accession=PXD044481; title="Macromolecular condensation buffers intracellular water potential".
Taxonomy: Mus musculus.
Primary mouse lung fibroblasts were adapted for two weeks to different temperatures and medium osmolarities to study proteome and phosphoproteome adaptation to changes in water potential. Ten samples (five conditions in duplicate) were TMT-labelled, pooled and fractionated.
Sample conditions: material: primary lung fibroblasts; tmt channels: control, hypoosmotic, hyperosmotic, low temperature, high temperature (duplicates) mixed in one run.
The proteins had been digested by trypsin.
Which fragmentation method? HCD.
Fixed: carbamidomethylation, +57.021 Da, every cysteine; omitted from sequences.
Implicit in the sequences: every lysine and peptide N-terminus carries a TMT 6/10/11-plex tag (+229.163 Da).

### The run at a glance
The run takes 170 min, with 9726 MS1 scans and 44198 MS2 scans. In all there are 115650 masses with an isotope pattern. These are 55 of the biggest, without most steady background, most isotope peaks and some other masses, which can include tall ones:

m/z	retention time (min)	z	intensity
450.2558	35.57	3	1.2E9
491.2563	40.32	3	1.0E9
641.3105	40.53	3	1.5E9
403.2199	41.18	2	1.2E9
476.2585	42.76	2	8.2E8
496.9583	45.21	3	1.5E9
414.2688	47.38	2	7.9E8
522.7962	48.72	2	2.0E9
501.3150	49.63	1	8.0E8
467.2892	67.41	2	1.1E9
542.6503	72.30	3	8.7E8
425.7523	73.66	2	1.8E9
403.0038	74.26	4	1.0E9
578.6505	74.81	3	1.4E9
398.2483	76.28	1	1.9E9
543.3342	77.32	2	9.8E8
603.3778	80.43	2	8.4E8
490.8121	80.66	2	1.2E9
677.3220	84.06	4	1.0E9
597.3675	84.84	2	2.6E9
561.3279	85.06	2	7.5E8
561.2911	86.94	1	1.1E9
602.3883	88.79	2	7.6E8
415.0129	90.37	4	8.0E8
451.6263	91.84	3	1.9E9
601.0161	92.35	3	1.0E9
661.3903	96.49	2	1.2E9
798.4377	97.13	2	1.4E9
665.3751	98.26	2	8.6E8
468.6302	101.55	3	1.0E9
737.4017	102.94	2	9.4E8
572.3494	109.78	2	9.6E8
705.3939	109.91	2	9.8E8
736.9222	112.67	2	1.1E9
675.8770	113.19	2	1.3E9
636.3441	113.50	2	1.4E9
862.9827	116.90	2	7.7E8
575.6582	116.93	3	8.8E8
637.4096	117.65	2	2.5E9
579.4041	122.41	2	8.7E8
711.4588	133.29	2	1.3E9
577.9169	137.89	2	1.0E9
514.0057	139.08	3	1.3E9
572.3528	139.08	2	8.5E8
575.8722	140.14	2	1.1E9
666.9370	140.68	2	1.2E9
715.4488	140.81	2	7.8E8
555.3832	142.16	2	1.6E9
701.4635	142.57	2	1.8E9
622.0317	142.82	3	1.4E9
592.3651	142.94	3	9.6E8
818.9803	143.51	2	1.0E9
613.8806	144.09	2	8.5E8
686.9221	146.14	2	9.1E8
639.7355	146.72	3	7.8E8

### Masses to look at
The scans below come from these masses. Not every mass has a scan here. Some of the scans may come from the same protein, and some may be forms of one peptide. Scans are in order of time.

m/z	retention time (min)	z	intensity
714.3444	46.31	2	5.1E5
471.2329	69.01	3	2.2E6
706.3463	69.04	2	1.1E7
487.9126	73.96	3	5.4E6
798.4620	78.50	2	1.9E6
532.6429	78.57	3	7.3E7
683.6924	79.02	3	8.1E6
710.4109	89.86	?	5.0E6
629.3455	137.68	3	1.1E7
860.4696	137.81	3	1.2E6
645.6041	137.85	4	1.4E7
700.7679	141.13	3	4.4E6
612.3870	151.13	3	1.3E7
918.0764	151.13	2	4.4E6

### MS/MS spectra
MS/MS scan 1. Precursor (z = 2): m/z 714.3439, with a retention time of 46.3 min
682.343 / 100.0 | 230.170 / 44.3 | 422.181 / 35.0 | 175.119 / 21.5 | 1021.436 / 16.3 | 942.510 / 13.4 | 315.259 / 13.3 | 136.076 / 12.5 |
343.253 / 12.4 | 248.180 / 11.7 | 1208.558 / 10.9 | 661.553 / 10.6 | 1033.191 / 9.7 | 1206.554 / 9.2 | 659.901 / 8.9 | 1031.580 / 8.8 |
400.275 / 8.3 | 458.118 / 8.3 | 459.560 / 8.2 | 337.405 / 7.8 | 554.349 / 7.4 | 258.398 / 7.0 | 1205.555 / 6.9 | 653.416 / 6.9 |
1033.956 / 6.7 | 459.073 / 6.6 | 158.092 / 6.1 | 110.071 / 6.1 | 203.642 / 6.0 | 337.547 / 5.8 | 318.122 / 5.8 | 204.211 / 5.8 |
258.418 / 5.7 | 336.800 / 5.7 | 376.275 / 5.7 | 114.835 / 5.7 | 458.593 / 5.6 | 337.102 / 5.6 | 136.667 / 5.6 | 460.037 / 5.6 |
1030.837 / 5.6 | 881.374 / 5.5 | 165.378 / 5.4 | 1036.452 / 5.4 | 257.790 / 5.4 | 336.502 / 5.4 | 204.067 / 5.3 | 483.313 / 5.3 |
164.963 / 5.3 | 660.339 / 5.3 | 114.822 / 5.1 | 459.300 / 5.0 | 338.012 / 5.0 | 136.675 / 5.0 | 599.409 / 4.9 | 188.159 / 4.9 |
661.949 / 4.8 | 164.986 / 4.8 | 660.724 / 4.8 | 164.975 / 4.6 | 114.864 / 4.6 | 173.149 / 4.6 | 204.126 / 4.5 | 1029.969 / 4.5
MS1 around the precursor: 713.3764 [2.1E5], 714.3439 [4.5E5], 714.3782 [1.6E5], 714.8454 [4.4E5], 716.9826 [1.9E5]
Interpreted peaks:
  175.119 y1 +R
  422.181 y3 +SC
  881.374 y8
  343.253 b1 +L
  400.275 b2 +G
  158.092 y1-NH3
  318.122 y2-NH3
  1021.436 y10-CH4SO
  483.313 b3-CH4SO
  554.349 b4-CH4SO
  653.416 b5-CH4SO
  942.510 b8-CH4SO
  315.259 a1
  682.343 p-CH4SO^2
  230.170 cleaved tag
Call: LGM[Oxidation]AVSSDSCR
Conf.: 99%
Source protein: COMM domain-containing protein 6 (Commd6, Q3V4B5)

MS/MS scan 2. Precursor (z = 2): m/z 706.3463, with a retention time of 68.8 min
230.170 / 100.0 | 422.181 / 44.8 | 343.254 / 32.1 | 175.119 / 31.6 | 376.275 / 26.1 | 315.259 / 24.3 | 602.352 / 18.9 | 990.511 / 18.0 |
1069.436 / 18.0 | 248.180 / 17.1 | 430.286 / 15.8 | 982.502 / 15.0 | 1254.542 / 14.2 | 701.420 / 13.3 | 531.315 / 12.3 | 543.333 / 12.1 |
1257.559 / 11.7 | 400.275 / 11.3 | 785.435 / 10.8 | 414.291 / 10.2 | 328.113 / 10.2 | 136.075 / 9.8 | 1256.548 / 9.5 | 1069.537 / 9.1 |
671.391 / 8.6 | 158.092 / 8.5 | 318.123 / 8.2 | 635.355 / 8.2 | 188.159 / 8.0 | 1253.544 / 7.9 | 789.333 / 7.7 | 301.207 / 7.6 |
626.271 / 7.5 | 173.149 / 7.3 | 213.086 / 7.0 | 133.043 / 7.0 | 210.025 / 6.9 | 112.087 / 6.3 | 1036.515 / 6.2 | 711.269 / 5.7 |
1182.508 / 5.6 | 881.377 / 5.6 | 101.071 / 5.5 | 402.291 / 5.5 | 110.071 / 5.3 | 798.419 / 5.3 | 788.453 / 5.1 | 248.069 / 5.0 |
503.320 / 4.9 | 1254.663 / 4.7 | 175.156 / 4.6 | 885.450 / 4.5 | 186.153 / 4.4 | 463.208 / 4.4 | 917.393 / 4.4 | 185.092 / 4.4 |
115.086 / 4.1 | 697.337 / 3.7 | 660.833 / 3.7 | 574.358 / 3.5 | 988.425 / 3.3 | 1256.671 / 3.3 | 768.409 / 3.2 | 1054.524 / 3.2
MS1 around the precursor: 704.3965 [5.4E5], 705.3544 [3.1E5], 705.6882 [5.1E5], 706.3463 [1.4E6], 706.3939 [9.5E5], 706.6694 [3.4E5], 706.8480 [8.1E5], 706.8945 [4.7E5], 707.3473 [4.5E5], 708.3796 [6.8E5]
Compared with scan 1, the neutral mass is about 16.00 Da lighter. Shared peaks include scan 1's b1, b2, y1, y3 and y8.
Interpreted peaks:
  175.119 y1 +R
  422.181 y3 +SC
  711.269 y6 +SSD
  881.377 y8 +AV
  1069.436 y10 +GM
  343.254 b1 +L
  400.275 b2 +G
  531.315 b3 +M
  602.352 b4 +A
  701.420 b5 +V
  788.453 b6 +S
  990.511 b8 +SD
  158.092 y1-NH3
  318.123 y2-NH3
  315.259 a1
  503.320 a3
  574.358 a4
  697.337 p-H2O^2
  112.087 immonium R-NH3
  133.043 immonium C(cam)
  230.170 cleaved tag
Call: LGMAVSSDSCR
Conf.: 99%
Source protein: COMM domain-containing protein 6 (Commd6, Q3V4B5)
Likely co-fragmented peptide: LSPSYGSDK [z=2] - y1 376.275, b2 430.286, y4 635.355, y5 798.419, y6 885.450, y7 982.502, b8 1036.515, y8 1069.537

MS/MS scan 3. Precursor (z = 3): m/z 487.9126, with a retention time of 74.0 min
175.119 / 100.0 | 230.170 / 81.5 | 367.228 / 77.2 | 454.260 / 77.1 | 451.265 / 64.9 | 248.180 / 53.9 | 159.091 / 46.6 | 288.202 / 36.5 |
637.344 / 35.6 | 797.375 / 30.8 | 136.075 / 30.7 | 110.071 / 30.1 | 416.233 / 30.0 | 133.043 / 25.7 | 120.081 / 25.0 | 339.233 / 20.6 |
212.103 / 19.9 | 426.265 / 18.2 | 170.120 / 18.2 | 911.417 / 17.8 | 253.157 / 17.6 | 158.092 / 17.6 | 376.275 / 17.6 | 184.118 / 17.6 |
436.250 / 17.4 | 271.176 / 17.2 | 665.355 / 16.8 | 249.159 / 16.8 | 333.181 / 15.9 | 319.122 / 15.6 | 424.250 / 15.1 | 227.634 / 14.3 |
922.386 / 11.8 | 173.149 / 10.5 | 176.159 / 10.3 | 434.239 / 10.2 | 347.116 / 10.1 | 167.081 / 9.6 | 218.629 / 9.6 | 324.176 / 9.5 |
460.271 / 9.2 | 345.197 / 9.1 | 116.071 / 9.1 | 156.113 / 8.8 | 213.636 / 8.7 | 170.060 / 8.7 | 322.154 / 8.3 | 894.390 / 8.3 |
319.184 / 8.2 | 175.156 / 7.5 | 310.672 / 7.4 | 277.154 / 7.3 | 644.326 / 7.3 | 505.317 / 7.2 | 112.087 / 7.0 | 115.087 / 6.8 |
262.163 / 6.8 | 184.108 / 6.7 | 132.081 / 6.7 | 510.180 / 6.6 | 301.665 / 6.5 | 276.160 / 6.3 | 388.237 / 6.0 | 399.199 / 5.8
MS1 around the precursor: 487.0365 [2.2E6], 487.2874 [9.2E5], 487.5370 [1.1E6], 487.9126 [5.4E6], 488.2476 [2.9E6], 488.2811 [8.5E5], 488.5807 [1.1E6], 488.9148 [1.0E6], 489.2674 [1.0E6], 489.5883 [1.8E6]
Interpreted peaks:
  175.119 y1 +R
  288.202 y2 +L
  451.265 y3 +Y
  637.344 y4 +W
  797.375 y5 +C
  911.417 y6 +N
  367.228 b1 +H
  184.118 b1^2
  454.260 b2 +S
  227.634 b2^2
  276.160 b3^2 +P
  665.355 b4 +N
  333.181 b4^2
  158.092 y1-NH3
  271.176 y2-NH3
  434.239 y3-NH3
  894.390 y6-NH3
  436.250 b2-H2O
  218.629 b2-H2O^2
  324.176 b4-H2O^2
  339.233 a1
  426.265 a2
  184.108 internal PN-CO
  212.103 internal PN
  249.159 internal YL-CO
  277.154 internal YL
  319.122 internal CW-CO
  347.116 internal CW
  510.180 internal CWY
  110.071 immonium H
  112.087 immonium R-NH3
  133.043 immonium C(cam)
  136.075 immonium Y
  159.091 immonium W
  230.170 cleaved tag
Call: HSPNCWYLR
Conf.: 99%
Source protein: Small ribosomal subunit protein mS27 (Mrps27, Q8BK72)

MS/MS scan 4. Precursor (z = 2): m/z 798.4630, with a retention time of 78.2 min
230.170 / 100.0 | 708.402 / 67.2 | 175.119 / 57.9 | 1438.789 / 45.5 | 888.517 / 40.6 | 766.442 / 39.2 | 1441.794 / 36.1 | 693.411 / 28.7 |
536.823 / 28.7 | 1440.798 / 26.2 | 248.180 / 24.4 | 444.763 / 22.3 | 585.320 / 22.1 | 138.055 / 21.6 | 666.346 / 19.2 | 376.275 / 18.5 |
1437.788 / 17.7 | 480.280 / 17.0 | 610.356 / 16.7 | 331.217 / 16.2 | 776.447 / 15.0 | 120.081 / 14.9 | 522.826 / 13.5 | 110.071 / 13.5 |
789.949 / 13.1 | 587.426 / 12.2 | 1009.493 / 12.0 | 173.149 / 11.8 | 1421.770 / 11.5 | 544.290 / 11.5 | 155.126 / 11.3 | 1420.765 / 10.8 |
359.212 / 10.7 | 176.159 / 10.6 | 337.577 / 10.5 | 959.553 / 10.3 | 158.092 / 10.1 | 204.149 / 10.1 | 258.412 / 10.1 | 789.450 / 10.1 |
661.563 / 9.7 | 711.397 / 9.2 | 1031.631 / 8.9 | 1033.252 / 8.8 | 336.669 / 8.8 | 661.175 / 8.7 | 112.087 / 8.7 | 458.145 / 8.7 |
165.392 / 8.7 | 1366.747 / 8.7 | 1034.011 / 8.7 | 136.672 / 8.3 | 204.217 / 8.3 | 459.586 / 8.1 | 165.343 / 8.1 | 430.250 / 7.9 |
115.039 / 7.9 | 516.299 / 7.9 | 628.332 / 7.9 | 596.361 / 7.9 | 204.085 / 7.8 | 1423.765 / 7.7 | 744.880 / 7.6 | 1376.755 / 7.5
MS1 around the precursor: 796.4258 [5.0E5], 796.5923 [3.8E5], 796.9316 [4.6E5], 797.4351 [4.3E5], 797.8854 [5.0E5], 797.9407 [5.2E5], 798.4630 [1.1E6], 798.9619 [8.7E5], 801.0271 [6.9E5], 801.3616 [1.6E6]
Interpreted peaks:
  175.119 y1 +R
  708.402 y6
  1009.493 y9 +GED
  587.426 b1 +K
  888.517 b4 +GED
  959.553 b5 +A
  480.280 b5^2
  536.823 b6^2 +L
  610.356 b7^2 +F
  711.397 b9^2 +TT
  158.092 y1-NH3
  789.450 p-H2O^2
  789.949 p-NH3^2
  112.087 immonium R-NH3
  120.081 immonium F
  230.170 cleaved tag
Call: KGEDALFTTR
Conf.: 99%
Source protein: Translocation protein SEC62 (Sec62, Q8BU14)

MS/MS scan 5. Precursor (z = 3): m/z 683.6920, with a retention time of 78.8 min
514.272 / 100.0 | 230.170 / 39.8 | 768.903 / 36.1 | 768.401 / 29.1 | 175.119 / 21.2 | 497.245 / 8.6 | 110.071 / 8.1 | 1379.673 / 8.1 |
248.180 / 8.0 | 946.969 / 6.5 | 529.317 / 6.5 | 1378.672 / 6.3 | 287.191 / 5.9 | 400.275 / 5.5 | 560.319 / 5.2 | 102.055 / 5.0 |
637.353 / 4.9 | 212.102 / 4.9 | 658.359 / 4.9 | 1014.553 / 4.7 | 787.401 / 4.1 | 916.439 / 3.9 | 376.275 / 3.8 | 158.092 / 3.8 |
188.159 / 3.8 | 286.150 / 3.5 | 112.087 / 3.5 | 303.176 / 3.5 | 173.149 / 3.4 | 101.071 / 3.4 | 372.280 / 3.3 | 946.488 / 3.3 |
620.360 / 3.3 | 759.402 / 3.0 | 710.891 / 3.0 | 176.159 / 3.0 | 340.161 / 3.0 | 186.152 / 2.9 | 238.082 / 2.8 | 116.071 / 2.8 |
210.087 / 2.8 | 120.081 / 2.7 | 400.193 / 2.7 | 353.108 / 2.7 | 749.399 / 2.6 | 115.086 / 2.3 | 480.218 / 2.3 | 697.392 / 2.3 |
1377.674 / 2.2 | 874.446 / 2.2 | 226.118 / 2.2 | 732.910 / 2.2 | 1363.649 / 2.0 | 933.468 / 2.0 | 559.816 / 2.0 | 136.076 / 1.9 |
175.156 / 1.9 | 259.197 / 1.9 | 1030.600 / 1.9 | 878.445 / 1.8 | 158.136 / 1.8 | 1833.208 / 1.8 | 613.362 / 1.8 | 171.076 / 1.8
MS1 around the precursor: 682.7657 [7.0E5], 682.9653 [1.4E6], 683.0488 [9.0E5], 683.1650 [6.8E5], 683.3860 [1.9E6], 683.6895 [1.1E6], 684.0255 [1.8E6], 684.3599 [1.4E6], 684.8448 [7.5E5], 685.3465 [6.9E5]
Interpreted peaks:
  175.119 y1 +R
  303.176 y2 +Q
  514.272 y4 +PN
  287.191 b1 +G
  400.275 b2 +L
  529.317 b3 +E
  658.359 b4 +E
  787.401 b5 +E
  916.439 b6 +E
  637.353 b7^2 +K
  710.891 b8^2 +F
  768.401 b9^2 +D
  158.092 y1-NH3
  286.150 y2-NH3
  400.193 y3-NH3
  497.245 y4-NH3
  759.402 b9-H2O^2
  259.197 a1
  372.280 a2
  212.102 internal PN
  340.161 internal PNQ
  620.360 internal KFD
  749.399 internal EKFD
  101.071 immonium Q
  102.055 immonium E
  112.087 immonium R-NH3
  120.081 immonium F
  230.170 cleaved tag
  768.903 b9^2+i
Call: GLEEEEKFDPNQR
Conf.: 99%
Source protein: ATP-dependent RNA helicase DHX29 (Dhx29, Q6PGC1)

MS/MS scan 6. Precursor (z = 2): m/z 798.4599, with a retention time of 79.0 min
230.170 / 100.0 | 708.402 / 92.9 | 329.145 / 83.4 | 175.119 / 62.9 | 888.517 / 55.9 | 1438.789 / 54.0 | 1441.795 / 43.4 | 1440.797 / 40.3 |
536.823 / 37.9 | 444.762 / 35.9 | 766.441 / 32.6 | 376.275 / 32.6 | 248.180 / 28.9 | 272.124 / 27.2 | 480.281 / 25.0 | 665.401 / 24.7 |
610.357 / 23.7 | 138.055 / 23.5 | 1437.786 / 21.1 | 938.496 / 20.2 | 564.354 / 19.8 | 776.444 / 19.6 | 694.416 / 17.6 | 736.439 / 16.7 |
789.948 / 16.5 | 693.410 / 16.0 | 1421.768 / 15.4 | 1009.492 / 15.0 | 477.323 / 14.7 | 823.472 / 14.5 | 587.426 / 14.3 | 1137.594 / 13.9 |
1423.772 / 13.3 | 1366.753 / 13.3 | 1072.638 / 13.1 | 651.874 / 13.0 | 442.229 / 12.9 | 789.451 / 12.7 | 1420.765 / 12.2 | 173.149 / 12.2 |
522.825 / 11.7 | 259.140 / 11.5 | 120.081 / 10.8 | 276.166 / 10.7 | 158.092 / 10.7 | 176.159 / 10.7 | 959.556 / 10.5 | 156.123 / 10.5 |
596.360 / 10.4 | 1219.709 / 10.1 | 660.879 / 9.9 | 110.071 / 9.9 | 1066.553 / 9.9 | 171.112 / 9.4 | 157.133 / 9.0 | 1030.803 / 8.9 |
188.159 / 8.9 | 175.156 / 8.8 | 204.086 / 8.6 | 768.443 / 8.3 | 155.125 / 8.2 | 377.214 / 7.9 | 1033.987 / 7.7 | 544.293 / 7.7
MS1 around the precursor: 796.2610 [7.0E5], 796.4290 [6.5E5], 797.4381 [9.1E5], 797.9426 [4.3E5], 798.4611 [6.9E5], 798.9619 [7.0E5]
Same precursor as scan 4. Shared peaks include scan 4's b4, b5, b5^2, b6^2, b7^2, y1, y6 and y9.
Interpreted peaks:
  175.119 y1 +R
  276.166 y2 +T
  377.214 y3 +T
  708.402 y6 +ALF
  1009.492 y9 +GED
  587.426 b1 +K
  888.517 b4 +GED
  959.556 b5 +A
  480.281 b5^2
  1072.638 b6 +L
  536.823 b6^2
  1219.709 b7 +F
  610.357 b7^2
  660.879 b8^2 +T
  158.092 y1-NH3
  259.140 y2-NH3
  651.874 b8-H2O^2
  789.451 p-H2O^2
  789.948 p-NH3^2
  120.081 immonium F
  230.170 cleaved tag
Call: KGEDALFTTR
Conf.: 99%
Source protein: Translocation protein SEC62 (Sec62, Q8BU14)

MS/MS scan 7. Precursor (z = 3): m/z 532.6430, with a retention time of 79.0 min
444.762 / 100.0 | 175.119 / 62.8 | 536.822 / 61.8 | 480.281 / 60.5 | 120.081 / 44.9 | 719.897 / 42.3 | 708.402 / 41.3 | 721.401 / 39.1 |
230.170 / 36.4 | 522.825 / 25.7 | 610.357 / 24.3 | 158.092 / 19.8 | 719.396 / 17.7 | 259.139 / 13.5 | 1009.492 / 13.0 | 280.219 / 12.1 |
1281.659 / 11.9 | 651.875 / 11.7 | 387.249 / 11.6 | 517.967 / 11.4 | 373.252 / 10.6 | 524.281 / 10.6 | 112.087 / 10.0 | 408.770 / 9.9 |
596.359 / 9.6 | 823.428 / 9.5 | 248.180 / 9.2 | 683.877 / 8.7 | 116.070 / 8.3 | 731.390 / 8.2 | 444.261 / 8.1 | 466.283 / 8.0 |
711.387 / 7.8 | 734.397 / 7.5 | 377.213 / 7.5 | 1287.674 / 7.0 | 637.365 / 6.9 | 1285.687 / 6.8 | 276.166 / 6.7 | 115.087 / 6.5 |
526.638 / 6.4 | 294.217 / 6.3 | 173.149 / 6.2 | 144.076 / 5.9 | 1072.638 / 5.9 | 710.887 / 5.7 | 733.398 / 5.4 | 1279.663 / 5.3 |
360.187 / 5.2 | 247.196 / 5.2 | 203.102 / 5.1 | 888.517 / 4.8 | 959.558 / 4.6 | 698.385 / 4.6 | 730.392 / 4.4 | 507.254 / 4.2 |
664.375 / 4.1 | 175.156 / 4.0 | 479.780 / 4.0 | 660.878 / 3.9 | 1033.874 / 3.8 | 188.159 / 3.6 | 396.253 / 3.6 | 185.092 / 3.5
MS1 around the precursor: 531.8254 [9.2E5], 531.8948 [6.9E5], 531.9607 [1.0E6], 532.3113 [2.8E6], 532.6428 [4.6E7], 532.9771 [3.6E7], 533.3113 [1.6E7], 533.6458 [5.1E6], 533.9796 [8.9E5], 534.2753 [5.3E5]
Same neutral mass as scan 6, in a different charge state and at about the same time. The peaks in common include that scan's b6^2, b7^2, b8^2, y1, y2, y3, y6 and y9.
Interpreted peaks:
  175.119 y1 +R
  276.166 y2 +T
  377.213 y3 +T
  524.281 y4 +F
  637.365 y5 +L
  708.402 y6 +A
  823.428 y7 +D
  1009.492 y9 +GE
  294.217 b1^2 +K
  387.249 b3^2 +GE
  888.517 b4 +D
  444.762 b4^2
  959.558 b5 +A
  480.281 b5^2
  1072.638 b6 +L
  536.822 b6^2
  610.357 b7^2 +F
  660.878 b8^2 +T
  158.092 y1-NH3
  259.139 y2-NH3
  360.187 y3-NH3
  507.254 y4-NH3
  651.875 b8-H2O^2
  526.638 p-H2O^3
  185.092 internal TT-H2O
  203.102 internal TT
  112.087 immonium R-NH3
  120.081 immonium F
  230.170 cleaved tag
Call: KGEDALFTTR
Conf.: 99%
Source protein: Translocation protein SEC62 (Sec62, Q8BU14)

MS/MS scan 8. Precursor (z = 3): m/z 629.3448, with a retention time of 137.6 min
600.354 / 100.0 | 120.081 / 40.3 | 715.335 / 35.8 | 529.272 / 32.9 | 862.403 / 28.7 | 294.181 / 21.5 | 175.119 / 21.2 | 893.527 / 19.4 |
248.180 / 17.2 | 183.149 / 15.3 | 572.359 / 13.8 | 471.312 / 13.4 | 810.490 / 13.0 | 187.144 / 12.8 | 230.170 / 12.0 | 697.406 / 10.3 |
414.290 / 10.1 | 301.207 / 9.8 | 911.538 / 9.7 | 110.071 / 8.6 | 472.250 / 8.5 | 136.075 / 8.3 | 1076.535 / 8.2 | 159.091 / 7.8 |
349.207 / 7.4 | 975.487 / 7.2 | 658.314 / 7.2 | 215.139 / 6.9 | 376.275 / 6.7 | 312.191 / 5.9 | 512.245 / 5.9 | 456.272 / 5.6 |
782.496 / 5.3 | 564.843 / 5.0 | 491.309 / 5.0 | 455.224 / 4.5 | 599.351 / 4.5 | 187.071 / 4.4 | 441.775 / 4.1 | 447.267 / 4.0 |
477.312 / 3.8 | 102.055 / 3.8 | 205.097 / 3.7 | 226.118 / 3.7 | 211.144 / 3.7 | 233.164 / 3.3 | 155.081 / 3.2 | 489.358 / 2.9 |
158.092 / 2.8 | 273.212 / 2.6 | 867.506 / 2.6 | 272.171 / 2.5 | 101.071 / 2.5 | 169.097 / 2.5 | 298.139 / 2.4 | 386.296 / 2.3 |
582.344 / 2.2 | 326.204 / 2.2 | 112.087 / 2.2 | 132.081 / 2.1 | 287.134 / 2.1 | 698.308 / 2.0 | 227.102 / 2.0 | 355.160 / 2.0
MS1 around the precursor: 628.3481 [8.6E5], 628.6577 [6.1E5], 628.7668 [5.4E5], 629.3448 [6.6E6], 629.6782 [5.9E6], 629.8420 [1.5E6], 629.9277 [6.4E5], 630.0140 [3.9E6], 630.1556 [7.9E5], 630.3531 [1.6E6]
Interpreted peaks:
  175.119 y1 +R
  472.250 y4 +PAE
  529.272 y5 +G
  658.314 y6 +E
  715.335 y7 +G
  862.403 y8 +F
  975.487 y9 +L
  1076.535 y10 +T
  301.207 b1 +A
  414.290 b2 +L
  471.312 b3 +G
  600.354 b4 +E
  697.406 b5 +P
  810.490 b6 +I
  911.538 b7 +T
  158.092 y1-NH3
  287.134 y2-NH3
  455.224 y4-NH3
  512.245 y5-NH3
  698.308 y7-NH3
  582.344 b4-H2O
  893.527 b7-H2O
  273.212 a1
  386.296 a2
  572.359 a4
  782.496 a6
  155.081 internal GP
  169.097 internal PA
  183.149 internal PI-CO
  187.071 internal GE
  187.144 internal IT-CO
  205.097 internal FG
  211.144 internal PI
  215.139 internal IT
  226.118 internal GPA
  227.102 internal EP
  294.181 internal PIT-H2O
  298.139 internal PAE
  312.191 internal PIT
  355.160 internal EGPA
  102.055 immonium E
  112.087 immonium R-NH3
  120.081 immonium F
  230.170 cleaved tag
Call: ALGEPITLFGEGPAER
Conf.: 99%
Source protein: U4/U6 small nuclear ribonucleoprotein Prp4 (Prpf4, Q9DAW6)

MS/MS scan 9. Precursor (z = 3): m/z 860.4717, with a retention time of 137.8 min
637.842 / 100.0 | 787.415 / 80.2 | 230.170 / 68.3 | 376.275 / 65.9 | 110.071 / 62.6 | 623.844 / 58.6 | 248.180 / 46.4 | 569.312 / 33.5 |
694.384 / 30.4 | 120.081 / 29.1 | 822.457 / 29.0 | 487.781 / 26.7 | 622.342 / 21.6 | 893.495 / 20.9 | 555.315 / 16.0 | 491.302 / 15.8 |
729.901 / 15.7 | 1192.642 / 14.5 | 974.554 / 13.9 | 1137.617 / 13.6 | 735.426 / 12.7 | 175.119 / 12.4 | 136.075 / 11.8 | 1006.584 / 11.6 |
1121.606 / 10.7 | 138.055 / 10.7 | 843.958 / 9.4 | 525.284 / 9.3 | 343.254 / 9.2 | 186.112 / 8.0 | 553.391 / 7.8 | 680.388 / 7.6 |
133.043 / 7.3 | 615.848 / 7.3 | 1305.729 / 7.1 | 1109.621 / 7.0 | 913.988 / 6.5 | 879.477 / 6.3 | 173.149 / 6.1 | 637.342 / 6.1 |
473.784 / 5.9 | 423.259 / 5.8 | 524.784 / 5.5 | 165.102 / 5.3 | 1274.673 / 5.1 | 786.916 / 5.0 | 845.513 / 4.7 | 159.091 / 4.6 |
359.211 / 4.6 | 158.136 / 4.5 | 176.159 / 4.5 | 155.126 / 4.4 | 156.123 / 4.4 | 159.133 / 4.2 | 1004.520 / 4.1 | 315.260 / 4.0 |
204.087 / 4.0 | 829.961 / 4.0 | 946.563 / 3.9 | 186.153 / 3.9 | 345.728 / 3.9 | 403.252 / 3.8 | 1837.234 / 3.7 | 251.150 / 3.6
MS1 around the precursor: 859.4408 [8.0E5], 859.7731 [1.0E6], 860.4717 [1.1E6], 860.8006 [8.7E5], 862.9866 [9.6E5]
Interpreted peaks:
  376.275 y1 +K
  491.302 y2 +D
  622.342 y3 +M
  735.426 y4 +L
  822.457 y5 +S
  893.495 y6 +A
  1006.584 y7 +L
  1121.606 y8 +D
  1192.642 y9 +A
  1305.729 y10 +L
  359.211 b1 +E
  845.513 b3 +KE
  423.259 b3^2
  974.554 b4 +E
  487.781 b4^2
  1137.617 b5 +Y
  569.312 b5^2
  1274.673 b6 +H
  637.842 b6^2
  694.384 b7^2 +L
  729.901 b8^2 +A
  787.415 b9^2 +D
  843.958 b10^2 +L
  879.477 b11^2 +A
  913.988 b12-H2O^2
  946.563 a4
  1109.621 a5
  251.150 internal HL
  110.071 immonium H
  136.075 immonium Y
  230.170 cleaved tag
Call: EKEEYHLADLASLMDK
Conf.: 99%
Source protein: Small ribosomal subunit protein mS27 (Mrps27, Q8BK72)

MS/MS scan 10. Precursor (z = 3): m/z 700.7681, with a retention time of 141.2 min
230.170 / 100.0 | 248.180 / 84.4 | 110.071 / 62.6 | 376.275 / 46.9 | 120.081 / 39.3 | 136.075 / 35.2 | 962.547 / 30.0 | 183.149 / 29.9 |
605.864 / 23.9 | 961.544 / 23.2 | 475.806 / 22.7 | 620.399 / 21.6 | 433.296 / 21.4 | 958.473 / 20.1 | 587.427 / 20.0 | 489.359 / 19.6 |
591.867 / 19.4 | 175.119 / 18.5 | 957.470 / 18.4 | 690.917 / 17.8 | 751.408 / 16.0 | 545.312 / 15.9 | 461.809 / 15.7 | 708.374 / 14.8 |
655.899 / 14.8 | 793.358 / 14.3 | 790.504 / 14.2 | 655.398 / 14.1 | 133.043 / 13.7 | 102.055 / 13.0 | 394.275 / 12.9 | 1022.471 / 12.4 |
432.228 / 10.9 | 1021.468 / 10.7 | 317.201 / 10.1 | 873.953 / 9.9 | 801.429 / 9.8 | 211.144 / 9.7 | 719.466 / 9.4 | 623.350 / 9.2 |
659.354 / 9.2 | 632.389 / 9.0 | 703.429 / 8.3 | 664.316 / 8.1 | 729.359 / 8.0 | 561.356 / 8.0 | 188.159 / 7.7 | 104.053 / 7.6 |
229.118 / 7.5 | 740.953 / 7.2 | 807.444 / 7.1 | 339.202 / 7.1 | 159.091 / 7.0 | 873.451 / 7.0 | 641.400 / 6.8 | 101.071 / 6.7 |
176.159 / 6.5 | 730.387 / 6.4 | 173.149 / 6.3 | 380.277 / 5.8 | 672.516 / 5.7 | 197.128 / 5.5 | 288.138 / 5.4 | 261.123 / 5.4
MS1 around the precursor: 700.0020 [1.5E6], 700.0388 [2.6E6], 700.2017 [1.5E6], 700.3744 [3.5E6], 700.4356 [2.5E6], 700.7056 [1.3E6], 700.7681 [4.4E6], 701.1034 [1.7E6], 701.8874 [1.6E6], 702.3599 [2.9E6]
Interpreted peaks:
  376.275 y1 +K
  489.359 y2 +L
  620.399 y3 +M
  719.466 y4 +V
  790.504 y5 +A
  317.201 b1 +S
  394.275 b3^2 +LK
  475.806 b4^2 +Y
  605.864 b6^2 +PY
  655.398 b7^2 +V
  690.917 b8^2 +A
  104.053 immonium M
  136.075 immonium Y
  230.170 cleaved tag
  655.899 b7^2+i
Call: SLKYPYVAVMLK picked at isotope +1
Conf.: 99%
Source protein: COMM domain-containing protein 6 (Commd6, Q3V4B5)

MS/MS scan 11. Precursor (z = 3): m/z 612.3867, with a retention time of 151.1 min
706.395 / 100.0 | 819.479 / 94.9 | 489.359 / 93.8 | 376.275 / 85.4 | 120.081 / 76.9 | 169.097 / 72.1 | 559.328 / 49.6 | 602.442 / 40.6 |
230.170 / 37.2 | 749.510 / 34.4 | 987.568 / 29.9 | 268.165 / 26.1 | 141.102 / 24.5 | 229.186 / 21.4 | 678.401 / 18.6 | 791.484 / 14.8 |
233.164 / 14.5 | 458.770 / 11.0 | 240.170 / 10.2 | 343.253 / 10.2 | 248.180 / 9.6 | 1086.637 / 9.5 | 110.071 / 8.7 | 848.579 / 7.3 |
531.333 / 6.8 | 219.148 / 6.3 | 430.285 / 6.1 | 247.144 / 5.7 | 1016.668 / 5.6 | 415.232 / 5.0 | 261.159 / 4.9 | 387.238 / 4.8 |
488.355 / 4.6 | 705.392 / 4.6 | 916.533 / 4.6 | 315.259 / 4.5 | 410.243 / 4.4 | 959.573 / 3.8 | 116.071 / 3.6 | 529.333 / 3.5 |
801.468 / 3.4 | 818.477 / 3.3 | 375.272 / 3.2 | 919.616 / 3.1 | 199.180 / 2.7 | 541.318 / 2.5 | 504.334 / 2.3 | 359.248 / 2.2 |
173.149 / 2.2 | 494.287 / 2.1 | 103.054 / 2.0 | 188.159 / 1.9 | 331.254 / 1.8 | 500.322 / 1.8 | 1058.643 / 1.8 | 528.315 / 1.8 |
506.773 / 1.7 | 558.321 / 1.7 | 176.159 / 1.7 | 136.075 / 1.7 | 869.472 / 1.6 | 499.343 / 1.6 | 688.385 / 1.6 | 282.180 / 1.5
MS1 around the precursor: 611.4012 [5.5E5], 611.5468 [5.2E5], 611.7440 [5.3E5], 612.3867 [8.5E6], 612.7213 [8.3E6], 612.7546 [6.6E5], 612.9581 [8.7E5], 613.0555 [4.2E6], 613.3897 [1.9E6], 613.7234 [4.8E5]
Interpreted peaks:
  376.275 y1 +K
  489.359 y2 +L
  602.442 y3 +L
  749.510 y4 +F
  848.579 y5 +V
  919.616 y6 +A
  1016.668 y7 +P
  343.253 b1 +L
  430.285 b2 +S
  559.328 b3 +E
  706.395 b4 +F
  819.479 b5 +I
  916.533 b6 +P
  987.568 b7 +A
  1086.637 b8 +V
  359.248 y1-NH3
  500.322 y7-NH3^2
  541.318 b3-H2O
  688.385 b4-H2O
  801.468 b5-H2O
  315.259 a1
  531.333 a3
  678.401 a4
  791.484 a5
  959.573 a7
  1058.643 a8
  141.102 internal PA-CO
  169.097 internal PA
  219.148 internal VF-CO
  233.164 internal FI-CO
  247.144 internal VF
  261.159 internal FI
  268.165 internal PAV
  282.180 internal IPA
  415.232 internal PAVF
  528.315 internal PAVFL
  120.081 immonium F
  230.170 cleaved tag
Call: LSEFIPAVFLLK
Conf.: 99%
Source protein: WASH complex subunit 5 (Washc5, Q8C2E7)

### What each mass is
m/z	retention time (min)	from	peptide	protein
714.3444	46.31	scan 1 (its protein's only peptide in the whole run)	LGM[Oxidation]AVSSDSCR	Commd6 (rests on one peptide)
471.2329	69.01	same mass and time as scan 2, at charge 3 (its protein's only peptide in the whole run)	LGMAVSSDSCR	Commd6 (rests on one peptide)
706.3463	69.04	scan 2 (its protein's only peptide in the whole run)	LGMAVSSDSCR	Commd6 (rests on one peptide)
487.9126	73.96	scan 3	HSPNCWYLR	Mrps27
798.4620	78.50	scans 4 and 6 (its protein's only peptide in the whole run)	KGEDALFTTR	Sec62 (rests on one peptide)
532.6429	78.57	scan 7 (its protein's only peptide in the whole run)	KGEDALFTTR	Sec62 (rests on one peptide)
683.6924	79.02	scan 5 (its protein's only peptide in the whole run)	GLEEEEKFDPNQR	Dhx29 (rests on one peptide)
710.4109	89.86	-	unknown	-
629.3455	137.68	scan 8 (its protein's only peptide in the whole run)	ALGEPITLFGEGPAER	Prpf4 (rests on one peptide)
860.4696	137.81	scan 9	EKEEYHLADLASLMDK	Mrps27
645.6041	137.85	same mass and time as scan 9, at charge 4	EKEEYHLADLASLMDK	Mrps27
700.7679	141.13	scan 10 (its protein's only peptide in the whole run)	SLKYPYVAVMLK picked at isotope +1	Commd6 (rests on one peptide)
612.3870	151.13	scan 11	LSEFIPAVFLLK	Washc5
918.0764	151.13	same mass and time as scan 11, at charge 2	LSEFIPAVFLLK	Washc5

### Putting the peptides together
- Scans 1, 2 and 10: 2 peptides of COMM domain-containing protein 6 (Commd6, Q3V4B5). These scans cover residues 28-50 of its 87 residues.
- Scans 3 and 9: 2 peptides of Small ribosomal subunit protein mS27 (Mrps27, Q8BK72). These scans cover residues 44-59 and 97-105 of its 415 residues.